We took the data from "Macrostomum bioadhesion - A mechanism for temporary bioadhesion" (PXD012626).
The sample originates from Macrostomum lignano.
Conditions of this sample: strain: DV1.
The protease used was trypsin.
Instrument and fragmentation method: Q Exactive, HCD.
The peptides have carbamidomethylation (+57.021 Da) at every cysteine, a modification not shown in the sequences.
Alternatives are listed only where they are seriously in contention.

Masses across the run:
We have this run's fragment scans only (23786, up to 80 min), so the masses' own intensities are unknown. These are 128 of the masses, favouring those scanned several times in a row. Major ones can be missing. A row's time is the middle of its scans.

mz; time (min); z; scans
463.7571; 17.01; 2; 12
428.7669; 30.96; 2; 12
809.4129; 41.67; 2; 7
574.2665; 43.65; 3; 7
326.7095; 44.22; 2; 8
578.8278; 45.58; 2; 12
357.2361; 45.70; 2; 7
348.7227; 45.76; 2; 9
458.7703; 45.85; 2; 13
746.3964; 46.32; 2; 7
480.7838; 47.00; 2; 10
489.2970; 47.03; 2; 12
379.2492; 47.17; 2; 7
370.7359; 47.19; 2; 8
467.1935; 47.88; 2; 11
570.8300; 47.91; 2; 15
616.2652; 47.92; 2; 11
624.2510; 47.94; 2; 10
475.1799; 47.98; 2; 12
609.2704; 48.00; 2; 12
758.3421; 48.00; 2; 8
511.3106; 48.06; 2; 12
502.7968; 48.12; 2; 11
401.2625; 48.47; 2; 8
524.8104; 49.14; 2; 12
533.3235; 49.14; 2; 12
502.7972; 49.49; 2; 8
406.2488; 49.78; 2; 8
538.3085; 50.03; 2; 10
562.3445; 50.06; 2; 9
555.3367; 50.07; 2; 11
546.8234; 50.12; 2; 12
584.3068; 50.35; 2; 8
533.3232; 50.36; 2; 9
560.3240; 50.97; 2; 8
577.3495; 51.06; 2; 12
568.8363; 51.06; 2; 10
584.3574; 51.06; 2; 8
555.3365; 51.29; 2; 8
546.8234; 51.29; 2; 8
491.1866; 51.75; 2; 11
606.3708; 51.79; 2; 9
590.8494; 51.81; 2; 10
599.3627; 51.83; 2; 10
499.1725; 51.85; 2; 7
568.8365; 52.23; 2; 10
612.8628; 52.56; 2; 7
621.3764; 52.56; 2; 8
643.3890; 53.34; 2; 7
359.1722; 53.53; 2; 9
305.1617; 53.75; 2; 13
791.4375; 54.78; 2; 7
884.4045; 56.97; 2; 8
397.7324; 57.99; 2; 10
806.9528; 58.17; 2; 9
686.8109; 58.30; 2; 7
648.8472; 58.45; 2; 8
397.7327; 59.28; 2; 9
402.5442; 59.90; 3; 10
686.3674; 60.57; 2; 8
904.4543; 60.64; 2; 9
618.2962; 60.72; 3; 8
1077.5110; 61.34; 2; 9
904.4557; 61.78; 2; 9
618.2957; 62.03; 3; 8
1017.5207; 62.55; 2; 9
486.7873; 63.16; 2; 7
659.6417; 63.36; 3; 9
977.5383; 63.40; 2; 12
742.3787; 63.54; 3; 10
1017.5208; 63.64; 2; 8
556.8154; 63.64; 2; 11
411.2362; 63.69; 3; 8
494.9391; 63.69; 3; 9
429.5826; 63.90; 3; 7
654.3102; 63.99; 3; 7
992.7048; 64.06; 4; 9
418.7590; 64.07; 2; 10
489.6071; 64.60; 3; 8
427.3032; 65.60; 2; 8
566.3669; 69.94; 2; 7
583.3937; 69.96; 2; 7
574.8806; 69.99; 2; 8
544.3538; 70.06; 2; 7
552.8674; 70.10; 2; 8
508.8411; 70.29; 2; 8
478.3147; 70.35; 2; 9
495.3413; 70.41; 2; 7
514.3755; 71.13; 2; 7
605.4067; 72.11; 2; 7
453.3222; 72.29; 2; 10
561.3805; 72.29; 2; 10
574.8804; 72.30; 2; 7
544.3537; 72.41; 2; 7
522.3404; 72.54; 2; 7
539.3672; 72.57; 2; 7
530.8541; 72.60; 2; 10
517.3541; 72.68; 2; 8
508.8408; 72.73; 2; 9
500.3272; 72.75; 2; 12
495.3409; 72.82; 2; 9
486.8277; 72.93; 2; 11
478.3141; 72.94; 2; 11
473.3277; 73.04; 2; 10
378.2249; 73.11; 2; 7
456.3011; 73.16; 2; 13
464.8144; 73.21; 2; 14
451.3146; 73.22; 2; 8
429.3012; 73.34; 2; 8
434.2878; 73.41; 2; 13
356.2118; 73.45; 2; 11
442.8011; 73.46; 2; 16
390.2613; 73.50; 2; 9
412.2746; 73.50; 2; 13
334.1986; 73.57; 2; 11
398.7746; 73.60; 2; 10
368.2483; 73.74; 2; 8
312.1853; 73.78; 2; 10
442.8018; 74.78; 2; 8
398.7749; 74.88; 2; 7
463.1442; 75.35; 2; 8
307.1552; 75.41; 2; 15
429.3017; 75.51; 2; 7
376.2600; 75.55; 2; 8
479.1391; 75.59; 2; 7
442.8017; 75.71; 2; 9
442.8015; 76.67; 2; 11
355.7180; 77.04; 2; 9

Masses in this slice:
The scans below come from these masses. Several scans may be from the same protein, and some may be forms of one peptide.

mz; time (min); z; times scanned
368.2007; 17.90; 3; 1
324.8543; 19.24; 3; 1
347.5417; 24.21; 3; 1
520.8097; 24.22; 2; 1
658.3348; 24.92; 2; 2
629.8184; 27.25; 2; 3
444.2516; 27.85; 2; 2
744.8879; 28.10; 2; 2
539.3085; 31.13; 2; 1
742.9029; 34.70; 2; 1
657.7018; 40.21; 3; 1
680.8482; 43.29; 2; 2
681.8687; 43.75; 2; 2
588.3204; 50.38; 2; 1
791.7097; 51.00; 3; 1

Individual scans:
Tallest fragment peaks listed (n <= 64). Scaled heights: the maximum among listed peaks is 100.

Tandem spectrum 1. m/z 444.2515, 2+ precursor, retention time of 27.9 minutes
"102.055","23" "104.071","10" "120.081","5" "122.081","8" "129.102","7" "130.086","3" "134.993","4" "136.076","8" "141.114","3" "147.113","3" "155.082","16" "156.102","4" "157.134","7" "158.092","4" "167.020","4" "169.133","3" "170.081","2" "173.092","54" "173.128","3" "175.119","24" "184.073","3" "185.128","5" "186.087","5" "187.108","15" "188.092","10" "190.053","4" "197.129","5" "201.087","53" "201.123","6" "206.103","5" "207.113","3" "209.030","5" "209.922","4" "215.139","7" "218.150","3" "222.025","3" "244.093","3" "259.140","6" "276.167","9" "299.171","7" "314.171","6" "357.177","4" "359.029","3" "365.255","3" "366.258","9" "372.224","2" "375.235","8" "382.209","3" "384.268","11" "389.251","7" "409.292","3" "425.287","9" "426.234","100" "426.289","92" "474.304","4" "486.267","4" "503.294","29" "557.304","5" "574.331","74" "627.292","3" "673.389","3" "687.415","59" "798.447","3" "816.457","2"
Sequence: AEIANLTR
Estimated confidence: 90%
Could also be: none
Protein: SH3 domain-containing protein (A0A1I8HZC2)
Identified fragments:
- 175.119: y1
- 276.167: y2
- 389.251: y3
- 503.294: y4
- 574.331: y5
- 687.415: y6
- 816.457: y7
- 201.087: b2
- 314.171: b3
- 158.092: y1-NH3
- 259.140: y2-NH3
- 372.224: y3-NH3
- 486.267: y4-NH3
- 557.304: y5-NH3
- 798.447: y7-H2O
- 173.092: a2
- 157.134: internal-IA-CO
- 185.128: internal-IA
- 186.087: internal-AN
- 197.129: internal-LT-H2O
- 215.139: internal-LT
- 299.171: internal-IAN
- 102.055: E immonium

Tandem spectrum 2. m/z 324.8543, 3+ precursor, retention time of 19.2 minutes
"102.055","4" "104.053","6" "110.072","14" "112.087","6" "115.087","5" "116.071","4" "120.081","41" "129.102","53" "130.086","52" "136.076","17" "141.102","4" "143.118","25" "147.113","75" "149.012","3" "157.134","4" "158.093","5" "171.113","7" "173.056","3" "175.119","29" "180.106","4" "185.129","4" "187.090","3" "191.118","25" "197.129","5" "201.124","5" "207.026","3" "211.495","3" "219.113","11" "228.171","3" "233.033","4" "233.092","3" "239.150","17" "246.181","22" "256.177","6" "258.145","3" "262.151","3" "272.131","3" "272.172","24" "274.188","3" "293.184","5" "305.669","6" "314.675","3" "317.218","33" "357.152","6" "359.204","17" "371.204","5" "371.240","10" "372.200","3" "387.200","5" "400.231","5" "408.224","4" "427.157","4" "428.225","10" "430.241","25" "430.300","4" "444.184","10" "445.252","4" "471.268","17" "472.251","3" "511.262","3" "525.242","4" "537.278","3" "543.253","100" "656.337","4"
Sequence: VRDGDIAVK
Estimated confidence: 99%
Could also be: none
Protein: Glucosidase II subunit alpha (BOX15_Mlig006154g1, A0A267EXN0)
Identified fragments:
- 147.113: y1
- 246.181: y2
- 317.218: y3
- 430.300: y4
- 256.177: b2
- 371.204: b3
- 428.225: b4
- 543.253: b5
- 272.131: b5 2+
- 656.337: b6
- 129.102: y1-H2O
- 130.086: y1-NH3
- 228.171: y2-H2O
- 239.150: b2-NH3
- 120.081: b2-NH3 2+
- 525.242: b5-H2O
- 400.231: a4
- 143.118: internal-AV-CO
- 157.134: internal-IA-CO
- 171.113: internal-AV
- 173.056: internal-DG
- 185.129: internal-IA
- 444.184: internal-RDGD
- 112.087: R-NH3 immonium

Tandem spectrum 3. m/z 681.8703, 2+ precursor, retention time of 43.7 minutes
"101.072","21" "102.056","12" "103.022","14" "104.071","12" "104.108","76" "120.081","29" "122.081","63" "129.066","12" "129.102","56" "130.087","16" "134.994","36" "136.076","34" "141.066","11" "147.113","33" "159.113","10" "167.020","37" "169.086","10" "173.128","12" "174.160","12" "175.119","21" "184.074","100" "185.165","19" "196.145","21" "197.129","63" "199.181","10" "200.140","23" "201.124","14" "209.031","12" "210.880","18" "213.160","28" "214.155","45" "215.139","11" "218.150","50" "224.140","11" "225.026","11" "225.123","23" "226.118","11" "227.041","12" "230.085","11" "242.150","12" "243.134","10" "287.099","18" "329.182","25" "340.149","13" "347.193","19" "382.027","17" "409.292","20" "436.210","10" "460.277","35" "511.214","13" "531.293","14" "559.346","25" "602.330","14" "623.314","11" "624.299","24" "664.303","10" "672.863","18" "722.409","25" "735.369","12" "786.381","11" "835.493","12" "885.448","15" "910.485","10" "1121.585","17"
Sequence: QLDGNLYVLEAK
Estimated confidence: 99%
Could also be: none
Protein: Glucosidase II subunit alpha (BOX15_Mlig006154g1, A0A267EXN0)
Identified fragments:
- 147.113: y1
- 218.150: y2
- 347.193: y3
- 460.277: y4
- 559.346: y5
- 722.409: y6
- 835.493: y7
- 1121.585: y10
- 242.150: b2
- 129.102: y1-H2O
- 130.087: y1-NH3
- 200.140: y2-H2O
- 201.124: y2-NH3
- 224.140: b2-H2O
- 225.123: b2-NH3
- 340.149: b3-NH3
- 511.214: b5-NH3
- 623.314: b6-H2O
- 624.299: b6-NH3
- 786.381: b7-H2O
- 885.448: b8-H2O
- 101.072: a1
- 214.155: a2
- 329.182: a3
- 672.863: precursor-H2O 2+
- 287.099: internal-DGN
- 102.056: E immonium
- 136.076: Y immonium

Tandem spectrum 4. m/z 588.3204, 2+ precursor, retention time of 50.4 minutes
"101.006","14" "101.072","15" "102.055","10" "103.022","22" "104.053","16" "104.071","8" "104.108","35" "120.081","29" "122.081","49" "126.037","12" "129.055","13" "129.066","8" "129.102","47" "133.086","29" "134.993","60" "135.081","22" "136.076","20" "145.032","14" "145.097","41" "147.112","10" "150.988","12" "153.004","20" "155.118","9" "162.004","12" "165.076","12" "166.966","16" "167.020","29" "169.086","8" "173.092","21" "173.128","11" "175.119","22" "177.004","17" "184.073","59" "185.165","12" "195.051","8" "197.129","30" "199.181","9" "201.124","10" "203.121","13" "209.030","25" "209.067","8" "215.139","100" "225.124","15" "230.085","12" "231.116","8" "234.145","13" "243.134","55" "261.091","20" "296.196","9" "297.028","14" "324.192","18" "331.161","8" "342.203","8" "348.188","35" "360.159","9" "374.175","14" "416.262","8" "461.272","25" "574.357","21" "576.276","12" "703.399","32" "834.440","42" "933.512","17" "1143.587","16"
Sequence: ELVMELLNSK
Estimated confidence: 99%
Could also be: none
Protein: KH domain-containing protein (A0A1I8I9T4)
Identified fragments:
- 147.112: y1
- 234.145: y2
- 348.188: y3
- 461.272: y4
- 574.357: y5
- 703.399: y6
- 834.440: y7
- 933.512: y8
- 243.134: b2
- 342.203: b3
- 129.102: y1-H2O
- 331.161: y3-NH3
- 225.124: b2-H2O
- 324.192: b3-H2O
- 102.055: a1
- 215.139: a2
- 360.159: internal-VME
- 374.175: internal-MEL
- 104.053: M immonium

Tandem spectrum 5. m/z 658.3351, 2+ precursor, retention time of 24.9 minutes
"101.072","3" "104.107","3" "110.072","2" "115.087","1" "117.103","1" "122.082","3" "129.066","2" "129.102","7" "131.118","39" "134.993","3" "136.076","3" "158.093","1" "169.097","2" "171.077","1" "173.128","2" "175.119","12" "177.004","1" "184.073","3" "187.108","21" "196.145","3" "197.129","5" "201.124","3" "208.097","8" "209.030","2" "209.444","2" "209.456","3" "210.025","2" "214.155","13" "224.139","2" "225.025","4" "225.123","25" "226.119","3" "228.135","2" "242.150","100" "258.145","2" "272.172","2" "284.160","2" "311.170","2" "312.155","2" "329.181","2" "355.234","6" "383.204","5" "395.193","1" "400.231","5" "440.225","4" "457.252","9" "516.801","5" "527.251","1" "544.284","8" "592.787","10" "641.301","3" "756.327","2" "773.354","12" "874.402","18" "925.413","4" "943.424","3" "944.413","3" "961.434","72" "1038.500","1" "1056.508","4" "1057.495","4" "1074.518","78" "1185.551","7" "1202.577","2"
Sequence: IQISTDNSGPQR
Estimated confidence: 99%
Could also be: none
Protein: KH domain-containing protein (A0A1I8I9T4)
Identified fragments:
- 175.119: y1
- 400.231: y3
- 457.252: y4
- 544.284: y5
- 773.354: y7
- 874.402: y8
- 961.434: y9
- 1074.518: y10
- 1202.577: y11
- 242.150: b2
- 355.234: b3
- 158.093: y1-NH3
- 383.204: y3-NH3
- 440.225: y4-NH3
- 641.301: y6-NH3
- 756.327: y7-NH3
- 943.424: y9-H2O
- 944.413: y9-NH3
- 1056.508: y10-H2O
- 1057.495: y10-NH3
- 1185.551: y11-NH3
- 592.787: y11-H2O 2+
- 224.139: b2-H2O
- 225.123: b2-NH3
- 214.155: a2
- 173.128: internal-IS-CO
- 201.124: internal-IS
- 226.119: internal-PQ
- 311.170: internal-QIS-H2O
- 329.181: internal-QIS
- 101.072: Q immonium

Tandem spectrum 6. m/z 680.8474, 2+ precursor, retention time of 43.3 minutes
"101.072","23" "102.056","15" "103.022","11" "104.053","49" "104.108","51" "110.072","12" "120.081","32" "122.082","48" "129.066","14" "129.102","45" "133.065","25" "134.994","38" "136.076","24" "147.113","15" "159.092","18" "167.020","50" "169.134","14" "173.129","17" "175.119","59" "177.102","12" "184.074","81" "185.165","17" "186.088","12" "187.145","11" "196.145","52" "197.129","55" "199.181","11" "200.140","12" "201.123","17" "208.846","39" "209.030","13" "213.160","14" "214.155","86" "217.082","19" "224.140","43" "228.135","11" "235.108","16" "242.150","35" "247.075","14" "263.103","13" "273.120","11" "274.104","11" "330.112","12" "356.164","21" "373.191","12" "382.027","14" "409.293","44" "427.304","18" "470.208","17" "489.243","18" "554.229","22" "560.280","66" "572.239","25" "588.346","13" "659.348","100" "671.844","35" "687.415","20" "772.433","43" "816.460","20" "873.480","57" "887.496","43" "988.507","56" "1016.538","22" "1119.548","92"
Sequence: QLMDTIVANAER
Estimated confidence: 99%
Could also be: none
Protein: KH domain-containing protein (A0A1I8I9T4)
Identified fragments:
- 175.119: y1
- 489.243: y4
- 560.280: y5
- 659.348: y6
- 772.433: y7
- 873.480: y8
- 988.507: y9
- 1119.548: y10
- 242.150: b2
- 373.191: b3
- 224.140: b2-H2O
- 356.164: b3-NH3
- 470.208: b4-H2O
- 572.239: b5-NH3
- 101.072: a1
- 214.155: a2
- 671.844: precursor-H2O 2+
- 185.165: internal-IV-CO
- 186.088: internal-AN
- 213.160: internal-IV
- 217.082: internal-DT
- 247.075: internal-MD
- 102.056: E immonium
- 104.053: M immonium

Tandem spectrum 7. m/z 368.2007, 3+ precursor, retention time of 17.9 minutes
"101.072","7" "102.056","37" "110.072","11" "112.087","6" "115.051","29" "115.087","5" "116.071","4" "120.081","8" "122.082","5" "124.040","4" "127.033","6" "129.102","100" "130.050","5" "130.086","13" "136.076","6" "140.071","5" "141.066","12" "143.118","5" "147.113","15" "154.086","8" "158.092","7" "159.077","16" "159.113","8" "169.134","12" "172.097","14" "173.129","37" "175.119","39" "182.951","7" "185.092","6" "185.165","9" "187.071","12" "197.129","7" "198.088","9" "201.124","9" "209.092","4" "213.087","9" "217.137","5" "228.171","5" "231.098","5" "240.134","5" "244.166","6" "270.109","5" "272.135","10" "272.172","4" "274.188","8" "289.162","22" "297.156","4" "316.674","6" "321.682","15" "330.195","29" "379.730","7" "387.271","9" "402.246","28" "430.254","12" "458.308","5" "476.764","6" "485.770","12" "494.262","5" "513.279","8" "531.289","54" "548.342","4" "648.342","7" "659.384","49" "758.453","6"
Sequence: GGETVKEINR
Estimated confidence: 99%
Could also be: none
Protein: KH domain-containing protein (A0A1I8I9T4)
Identified fragments:
- 175.119: y1
- 289.162: y2
- 402.246: y3
- 531.289: y4
- 659.384: y5
- 330.195: y5 2+
- 758.453: y6
- 379.730: y6 2+
- 430.254: y7 2+
- 115.051: b2
- 158.092: y1-NH3
- 272.135: y2-NH3
- 513.279: y4-H2O
- 321.682: y5-NH3 2+
- 485.770: y8-H2O 2+
- 102.056: E immonium
- 112.087: R-NH3 immonium

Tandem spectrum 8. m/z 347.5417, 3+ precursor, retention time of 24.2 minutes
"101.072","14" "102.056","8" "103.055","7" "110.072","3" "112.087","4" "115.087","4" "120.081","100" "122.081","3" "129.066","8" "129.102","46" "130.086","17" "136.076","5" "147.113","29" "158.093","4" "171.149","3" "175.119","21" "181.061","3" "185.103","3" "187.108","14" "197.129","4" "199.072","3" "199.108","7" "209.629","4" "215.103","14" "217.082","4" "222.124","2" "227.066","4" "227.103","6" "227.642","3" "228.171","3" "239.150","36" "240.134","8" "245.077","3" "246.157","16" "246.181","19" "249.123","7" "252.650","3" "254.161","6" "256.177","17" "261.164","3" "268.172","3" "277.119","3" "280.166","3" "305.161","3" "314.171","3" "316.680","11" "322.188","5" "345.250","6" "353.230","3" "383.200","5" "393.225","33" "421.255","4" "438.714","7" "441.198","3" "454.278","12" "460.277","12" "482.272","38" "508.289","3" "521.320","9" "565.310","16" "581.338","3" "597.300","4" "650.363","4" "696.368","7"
Sequence: VRPEVDVVK
Estimated confidence: 99%
Could also be: none
Protein: Delta(24)-sterol reductase (BOX15_Mlig017234g3, A0A267FY07)
Identified fragments:
- 147.113: y1
- 246.181: y2
- 345.250: y3
- 460.277: y4
- 393.225: y7 2+
- 256.177: b2
- 353.230: b3
- 482.272: b4
- 581.338: b5
- 696.368: b6
- 129.102: y1-H2O
- 130.086: y1-NH3
- 228.171: y2-H2O
- 239.150: b2-NH3
- 120.081: b2-NH3 2+
- 454.278: a4
- 187.108: internal-VD-CO
- 199.108: internal-PE-CO
- 215.103: internal-VD
- 227.103: internal-PE
- 254.161: internal-RP
- 314.171: internal-VDV
- 441.198: internal-PEVD
- 102.056: E immonium
- 112.087: R-NH3 immonium

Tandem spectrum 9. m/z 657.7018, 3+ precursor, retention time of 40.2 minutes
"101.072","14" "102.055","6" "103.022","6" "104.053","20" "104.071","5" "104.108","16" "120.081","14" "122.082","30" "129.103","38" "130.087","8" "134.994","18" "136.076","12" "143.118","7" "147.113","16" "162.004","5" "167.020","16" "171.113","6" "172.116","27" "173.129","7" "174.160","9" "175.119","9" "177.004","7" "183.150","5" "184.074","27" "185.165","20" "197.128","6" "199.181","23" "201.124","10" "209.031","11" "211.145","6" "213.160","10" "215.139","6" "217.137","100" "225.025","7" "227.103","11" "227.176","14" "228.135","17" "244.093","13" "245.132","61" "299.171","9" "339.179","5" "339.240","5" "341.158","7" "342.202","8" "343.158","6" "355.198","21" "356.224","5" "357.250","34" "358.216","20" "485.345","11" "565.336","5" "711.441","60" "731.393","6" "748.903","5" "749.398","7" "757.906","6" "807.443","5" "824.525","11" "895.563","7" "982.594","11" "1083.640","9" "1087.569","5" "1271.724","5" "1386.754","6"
Sequence: MLLVQDSTTSALPEKPLK
Estimated confidence: 99%
Could also be: none
Protein: KH domain-containing protein (A0A1I8I9T4)
Identified fragments:
- 147.113: y1
- 357.250: y3
- 485.345: y4
- 711.441: y6
- 356.224: y6 2+
- 824.525: y7
- 895.563: y8
- 982.594: y9
- 1083.640: y10
- 1271.724: y12
- 1386.754: y13
- 757.906: y14 2+
- 807.443: y15 2+
- 245.132: b2
- 358.216: b3
- 129.103: y1-H2O
- 130.087: y1-NH3
- 339.240: y3-H2O
- 748.903: y14-H2O 2+
- 749.398: y14-NH3 2+
- 217.137: a2
- 183.150: internal-LP-CO
- 185.165: internal-LV-CO
- 199.181: internal-LL-CO
- 211.145: internal-LP
- 213.160: internal-LV
- 227.103: internal-PE
- 227.176: internal-LL
- 228.135: internal-VQ
- 244.093: internal-QD
- 355.198: internal-PEK
- 565.336: internal-PEKPL
- 101.072: Q immonium
- 102.055: E immonium
- 104.053: M immonium

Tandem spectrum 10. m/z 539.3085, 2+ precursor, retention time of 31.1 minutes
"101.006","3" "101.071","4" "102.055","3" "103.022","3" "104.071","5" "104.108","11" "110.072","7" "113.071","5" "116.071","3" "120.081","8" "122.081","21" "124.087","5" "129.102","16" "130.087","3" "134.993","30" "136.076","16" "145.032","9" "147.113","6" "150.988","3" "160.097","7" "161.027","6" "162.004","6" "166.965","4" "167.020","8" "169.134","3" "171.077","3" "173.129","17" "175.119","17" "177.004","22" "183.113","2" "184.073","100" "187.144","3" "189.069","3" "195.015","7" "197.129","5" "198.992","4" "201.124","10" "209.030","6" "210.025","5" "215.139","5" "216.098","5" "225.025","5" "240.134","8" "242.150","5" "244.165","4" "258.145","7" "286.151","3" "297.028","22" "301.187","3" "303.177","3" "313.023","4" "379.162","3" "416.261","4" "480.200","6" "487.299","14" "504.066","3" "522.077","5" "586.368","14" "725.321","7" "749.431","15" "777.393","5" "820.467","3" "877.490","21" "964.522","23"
Sequence: ISGAYVAIQR
Estimated confidence: 99%
Could also be: none
Protein: KH domain-containing protein (A0A1I8I9T4)
Identified fragments:
- 175.119: y1
- 303.177: y2
- 416.261: y3
- 487.299: y4
- 586.368: y5
- 749.431: y6
- 820.467: y7
- 877.490: y8
- 964.522: y9
- 201.124: b2
- 258.145: b3
- 286.151: y2-NH3
- 183.113: b2-H2O
- 240.134: b3-H2O
- 173.129: a2
- 216.098: internal-SGA
- 379.162: internal-SGAY
- 101.071: Q immonium
- 136.076: Y immonium

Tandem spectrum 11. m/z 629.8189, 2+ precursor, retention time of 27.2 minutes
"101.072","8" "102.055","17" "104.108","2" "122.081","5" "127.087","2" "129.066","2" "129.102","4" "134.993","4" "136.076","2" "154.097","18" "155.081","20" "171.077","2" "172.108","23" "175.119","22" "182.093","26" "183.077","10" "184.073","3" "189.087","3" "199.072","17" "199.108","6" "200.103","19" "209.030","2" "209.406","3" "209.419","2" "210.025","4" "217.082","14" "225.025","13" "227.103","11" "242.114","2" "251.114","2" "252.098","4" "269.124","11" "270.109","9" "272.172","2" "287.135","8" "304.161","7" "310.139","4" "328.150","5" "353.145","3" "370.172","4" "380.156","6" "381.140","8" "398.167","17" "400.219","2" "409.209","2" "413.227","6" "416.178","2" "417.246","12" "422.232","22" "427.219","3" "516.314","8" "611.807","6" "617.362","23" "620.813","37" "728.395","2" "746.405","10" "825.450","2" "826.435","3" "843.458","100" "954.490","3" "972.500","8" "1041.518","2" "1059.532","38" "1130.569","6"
Sequence: QASEPETVIER
Estimated confidence: 99%
Could also be: none
Protein: Cytosolic fatty-acid binding proteins domain-containing protein (BOX15_Mlig012300g1, A0A267DM55)
Identified fragments:
- 175.119: y1
- 304.161: y2
- 417.246: y3
- 516.314: y4
- 617.362: y5
- 746.405: y6
- 843.458: y7
- 422.232: y7 2+
- 972.500: y8
- 1059.532: y9
- 1130.569: y10
- 200.103: b2
- 287.135: b3
- 416.178: b4
- 400.219: y3-NH3
- 728.395: y6-H2O
- 825.450: y7-H2O
- 826.435: y7-NH3
- 413.227: y7-H2O 2+
- 954.490: y8-H2O
- 1041.518: y9-H2O
- 182.093: b2-H2O
- 183.077: b2-NH3
- 269.124: b3-H2O
- 270.109: b3-NH3
- 398.167: b4-H2O
- 101.072: a1
- 172.108: a2
- 620.813: precursor-H2O 2+
- 189.087: internal-SE-CO
- 199.072: internal-SE-H2O
- 199.108: internal-EP-CO
- 217.082: internal-SE
- 227.103: internal-EP
- 310.139: internal-PET-H2O
- 328.150: internal-PET
- 427.219: internal-PETV
- 102.055: E immonium

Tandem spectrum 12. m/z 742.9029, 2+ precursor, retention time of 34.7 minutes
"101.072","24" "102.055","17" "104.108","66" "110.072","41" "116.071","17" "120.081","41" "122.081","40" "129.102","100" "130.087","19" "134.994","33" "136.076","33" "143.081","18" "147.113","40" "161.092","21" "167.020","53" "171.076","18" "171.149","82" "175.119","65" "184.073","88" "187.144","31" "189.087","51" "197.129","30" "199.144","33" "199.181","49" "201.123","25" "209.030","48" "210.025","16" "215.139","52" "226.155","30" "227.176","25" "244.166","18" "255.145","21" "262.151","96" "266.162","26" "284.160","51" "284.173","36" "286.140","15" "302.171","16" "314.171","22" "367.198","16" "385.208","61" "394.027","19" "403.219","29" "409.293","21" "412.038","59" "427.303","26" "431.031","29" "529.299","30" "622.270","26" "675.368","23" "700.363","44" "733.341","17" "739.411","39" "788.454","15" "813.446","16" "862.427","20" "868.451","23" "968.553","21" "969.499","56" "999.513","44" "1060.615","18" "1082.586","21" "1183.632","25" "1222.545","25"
Sequence: STITLTEGGELVHK
Estimated confidence: 99%
Could also be: none
Protein: a variant or close relative of Cytosolic fatty-acid binding proteins domain-containing protein (BOX15_Mlig012300g1, A0A267DM55)
Identified fragments:
- 147.113: y1
- 284.173: y2
- 739.411: y7
- 868.451: y8
- 969.499: y9
- 1082.586: y10
- 1183.632: y11
- 189.087: b2
- 302.171: b3
- 403.219: b4
- 129.102: y1-H2O
- 130.087: y1-NH3
- 266.162: y2-H2O
- 171.076: b2-H2O
- 284.160: b3-H2O
- 385.208: b4-H2O
- 161.092: a2
- 102.055: E immonium
- 110.072: H immonium

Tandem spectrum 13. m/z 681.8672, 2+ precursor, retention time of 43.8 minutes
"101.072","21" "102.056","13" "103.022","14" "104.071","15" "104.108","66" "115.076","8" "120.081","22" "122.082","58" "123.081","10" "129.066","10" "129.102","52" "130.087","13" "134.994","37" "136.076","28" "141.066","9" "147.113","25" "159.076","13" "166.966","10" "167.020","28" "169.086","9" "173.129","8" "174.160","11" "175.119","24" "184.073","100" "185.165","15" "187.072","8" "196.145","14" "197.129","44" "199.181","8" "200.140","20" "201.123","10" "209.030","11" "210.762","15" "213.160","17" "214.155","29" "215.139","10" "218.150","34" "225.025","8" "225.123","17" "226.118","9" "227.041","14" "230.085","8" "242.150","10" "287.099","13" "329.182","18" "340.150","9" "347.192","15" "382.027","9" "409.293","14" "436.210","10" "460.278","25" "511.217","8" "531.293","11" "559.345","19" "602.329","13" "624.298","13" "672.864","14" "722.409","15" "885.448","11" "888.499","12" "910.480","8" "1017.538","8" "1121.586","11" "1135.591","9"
The same precursor as scan 3 and at about the same time. Recurring here: that scan's b2, y1, y2, y3, y4, y5, y6 and y10.
Sequence: QLDGNLYVLEAK
Estimated confidence: 99%
Could also be: none
Protein: Glucosidase II subunit alpha (BOX15_Mlig006154g1, A0A267EXN0)
Identified fragments:
- 147.113: y1
- 218.150: y2
- 347.192: y3
- 460.278: y4
- 559.345: y5
- 722.409: y6
- 1121.586: y10
- 242.150: b2
- 129.102: y1-H2O
- 130.087: y1-NH3
- 200.140: y2-H2O
- 201.123: y2-NH3
- 225.123: b2-NH3
- 340.150: b3-NH3
- 511.217: b5-NH3
- 624.298: b6-NH3
- 885.448: b8-H2O
- 101.072: a1
- 214.155: a2
- 329.182: a3
- 672.864: precursor-H2O 2+
- 287.099: internal-DGN
- 102.056: E immonium
- 136.076: Y immonium

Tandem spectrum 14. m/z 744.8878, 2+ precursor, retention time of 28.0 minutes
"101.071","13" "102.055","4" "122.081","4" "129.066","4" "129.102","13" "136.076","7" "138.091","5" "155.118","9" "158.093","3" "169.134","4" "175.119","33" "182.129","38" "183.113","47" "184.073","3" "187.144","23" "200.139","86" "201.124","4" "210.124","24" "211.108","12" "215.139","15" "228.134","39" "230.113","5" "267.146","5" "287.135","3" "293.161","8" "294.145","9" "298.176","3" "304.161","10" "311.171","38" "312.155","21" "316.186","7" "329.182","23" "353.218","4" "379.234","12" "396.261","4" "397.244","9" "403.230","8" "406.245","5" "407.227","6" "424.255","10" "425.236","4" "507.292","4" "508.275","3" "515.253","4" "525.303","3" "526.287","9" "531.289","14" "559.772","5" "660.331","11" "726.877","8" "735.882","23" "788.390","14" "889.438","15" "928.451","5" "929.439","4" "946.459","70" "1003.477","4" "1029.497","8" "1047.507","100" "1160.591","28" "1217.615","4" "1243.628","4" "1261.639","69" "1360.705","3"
Sequence: QVTITGTQEQVER
Estimated confidence: 99%
Could also be: none
Protein: KH domain-containing protein (A0A1I8I9T4)
Identified fragments:
- 175.119: y1
- 304.161: y2
- 403.230: y3
- 531.289: y4
- 660.331: y5
- 788.390: y6
- 889.438: y7
- 946.459: y8
- 1047.507: y9
- 1160.591: y10
- 1261.639: y11
- 1360.705: y12
- 228.134: b2
- 329.182: b3
- 158.093: y1-NH3
- 287.135: y2-NH3
- 928.451: y8-H2O
- 929.439: y8-NH3
- 1029.497: y9-H2O
- 515.253: y9-H2O 2+
- 1243.628: y11-H2O
- 210.124: b2-H2O
- 211.108: b2-NH3
- 311.171: b3-H2O
- 312.155: b3-NH3
- 424.255: b4-H2O
- 425.236: b4-NH3
- 525.303: b5-H2O
- 526.287: b5-NH3
- 101.071: a1
- 200.139: a2
- 735.882: precursor-H2O 2+
- 183.113: internal-VT-H2O
- 187.144: internal-TI-CO
- 201.124: internal-VT
- 215.139: internal-TI
- 230.113: internal-TQ
- 298.176: internal-TIT-H2O
- 316.186: internal-TIT
- 102.055: E immonium

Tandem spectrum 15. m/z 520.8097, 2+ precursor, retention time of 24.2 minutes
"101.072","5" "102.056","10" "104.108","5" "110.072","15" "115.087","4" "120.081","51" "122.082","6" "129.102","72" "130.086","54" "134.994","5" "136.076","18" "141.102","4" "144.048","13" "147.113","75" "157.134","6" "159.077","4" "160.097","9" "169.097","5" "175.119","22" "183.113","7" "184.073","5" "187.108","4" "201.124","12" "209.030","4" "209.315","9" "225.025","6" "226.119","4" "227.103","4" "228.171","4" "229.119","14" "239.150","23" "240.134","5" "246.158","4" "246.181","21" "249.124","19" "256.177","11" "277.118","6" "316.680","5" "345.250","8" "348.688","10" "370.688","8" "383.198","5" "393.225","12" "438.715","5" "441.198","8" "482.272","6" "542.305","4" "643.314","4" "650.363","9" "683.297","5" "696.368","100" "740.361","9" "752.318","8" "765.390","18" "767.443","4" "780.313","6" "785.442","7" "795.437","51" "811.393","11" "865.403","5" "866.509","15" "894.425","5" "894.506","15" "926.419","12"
The same neutral mass as scan 8, at another charge and at about the same time. Shared peaks include that scan's b2, b4, b6, y1, y2, y3 and y7 2+.
Sequence: VRPEVDVVK
Estimated confidence: 99%
Could also be: none
Protein: Delta(24)-sterol reductase (BOX15_Mlig017234g3, A0A267FY07)
Identified fragments:
- 147.113: y1
- 246.181: y2
- 345.250: y3
- 785.442: y7
- 393.225: y7 2+
- 256.177: b2
- 482.272: b4
- 696.368: b6
- 348.688: b6 2+
- 795.437: b7
- 894.506: b8
- 129.102: y1-H2O
- 130.086: y1-NH3
- 228.171: y2-H2O
- 239.150: b2-NH3
- 767.443: a7
- 866.509: a8
- 201.124: internal-EV-CO
- 227.103: internal-PE
- 229.119: internal-EV
- 441.198: internal-PEVD
- 102.056: E immonium

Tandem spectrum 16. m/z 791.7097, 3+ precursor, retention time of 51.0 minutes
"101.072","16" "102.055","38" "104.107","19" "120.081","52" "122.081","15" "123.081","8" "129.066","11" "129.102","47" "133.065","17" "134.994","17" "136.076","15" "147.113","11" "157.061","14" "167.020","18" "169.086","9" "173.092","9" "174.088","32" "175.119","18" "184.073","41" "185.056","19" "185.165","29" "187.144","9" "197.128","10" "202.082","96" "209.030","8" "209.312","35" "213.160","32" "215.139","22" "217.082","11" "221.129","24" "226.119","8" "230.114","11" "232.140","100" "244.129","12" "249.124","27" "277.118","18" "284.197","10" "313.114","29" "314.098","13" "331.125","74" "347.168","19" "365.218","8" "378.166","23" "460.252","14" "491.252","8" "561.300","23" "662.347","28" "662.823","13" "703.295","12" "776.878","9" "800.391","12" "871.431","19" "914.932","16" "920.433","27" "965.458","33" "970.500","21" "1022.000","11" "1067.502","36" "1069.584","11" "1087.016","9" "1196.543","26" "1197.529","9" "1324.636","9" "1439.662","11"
Sequence: NSEITFELDKEFEETTIDGR
Estimated confidence: 99%
Could also be: none
Protein: Cytosolic fatty-acid binding proteins domain-containing protein (BOX15_Mlig012300g1, A0A267DM55)
Identified fragments:
- 175.119: y1
- 232.140: y2
- 347.168: y3
- 174.088: y3 2+
- 460.252: y4
- 561.300: y5
- 662.347: y6
- 920.433: y8
- 1067.502: y9
- 1196.543: y10
- 1324.636: y11
- 662.823: y11 2+
- 1439.662: y12
- 776.878: y13 2+
- 914.932: y15 2+
- 965.458: y16 2+
- 1022.000: y17 2+
- 202.082: b2
- 331.125: b3
- 184.073: b2-H2O
- 185.056: b2-NH3
- 313.114: b3-H2O
- 314.098: b3-NH3
- 187.144: internal-IT-CO
- 197.128: internal-IT-H2O
- 215.139: internal-IT
- 217.082: internal-SE
- 221.129: internal-TF-CO
- 244.129: internal-DK
- 249.124: internal-TF
- 277.118: internal-FE
- 378.166: internal-TFE
- 491.252: internal-EITF
- 102.055: E immonium
- 120.081: F immonium

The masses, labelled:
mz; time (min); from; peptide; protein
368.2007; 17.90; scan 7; GGETVKEINR; KH domain-containing protein (A0A1I8I9T4)
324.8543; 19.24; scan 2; VRDGDIAVK; Glucosidase II subunit alpha (A0A267EXN0)
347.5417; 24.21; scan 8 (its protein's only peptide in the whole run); VRPEVDVVK; Delta(24)-sterol reductase (A0A267FY07) (rests on one peptide)
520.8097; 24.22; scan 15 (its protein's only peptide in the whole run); VRPEVDVVK; Delta(24)-sterol reductase (A0A267FY07) (rests on one peptide)
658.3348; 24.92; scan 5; IQISTDNSGPQR; KH domain-containing protein (A0A1I8I9T4)
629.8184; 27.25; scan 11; QASEPETVIER; Cytosolic fatty-acid binding proteins domain-containing protein (A0A267DM55)
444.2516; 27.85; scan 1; AEIANLTR; SH3 domain-containing protein (A0A1I8HZC2)
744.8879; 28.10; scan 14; QVTITGTQEQVER; KH domain-containing protein (A0A1I8I9T4)
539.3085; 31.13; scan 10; ISGAYVAIQR; KH domain-containing protein (A0A1I8I9T4)
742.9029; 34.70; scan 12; STITLTEGGELVHK; a variant or close relative of Cytosolic fatty-acid binding proteins domain-containing protein (A0A267DM55)
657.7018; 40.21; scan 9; MLLVQDSTTSALPEKPLK; KH domain-containing protein (A0A1I8I9T4)
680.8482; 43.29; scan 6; QLMDTIVANAER; KH domain-containing protein (A0A1I8I9T4)
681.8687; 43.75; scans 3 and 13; QLDGNLYVLEAK; Glucosidase II subunit alpha (A0A267EXN0)
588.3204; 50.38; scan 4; ELVMELLNSK; KH domain-containing protein (A0A1I8I9T4)
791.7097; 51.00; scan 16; NSEITFELDKEFEETTIDGR; Cytosolic fatty-acid binding proteins domain-containing protein (A0A267DM55)

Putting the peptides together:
- Scans 2, 3 and 13: 2 peptides of Glucosidase II subunit alpha (BOX15_Mlig006154g1, A0A267EXN0). These scans cover residues 136-147 and 465-473 of its 929 residues.
- Scans 4, 5, 6, 7, 9, 10 and 14: 7 peptides of KH domain-containing protein (A0A1I8I9T4). These scans cover residues 135-159, 162-173, 231-248, 261-270 and 425-444 of its 694 residues.
- Scans 11, 12 and 16: 3 peptides of Cytosolic fatty-acid binding proteins domain-containing protein (BOX15_Mlig012300g1, A0A267DM55) or of its close relatives.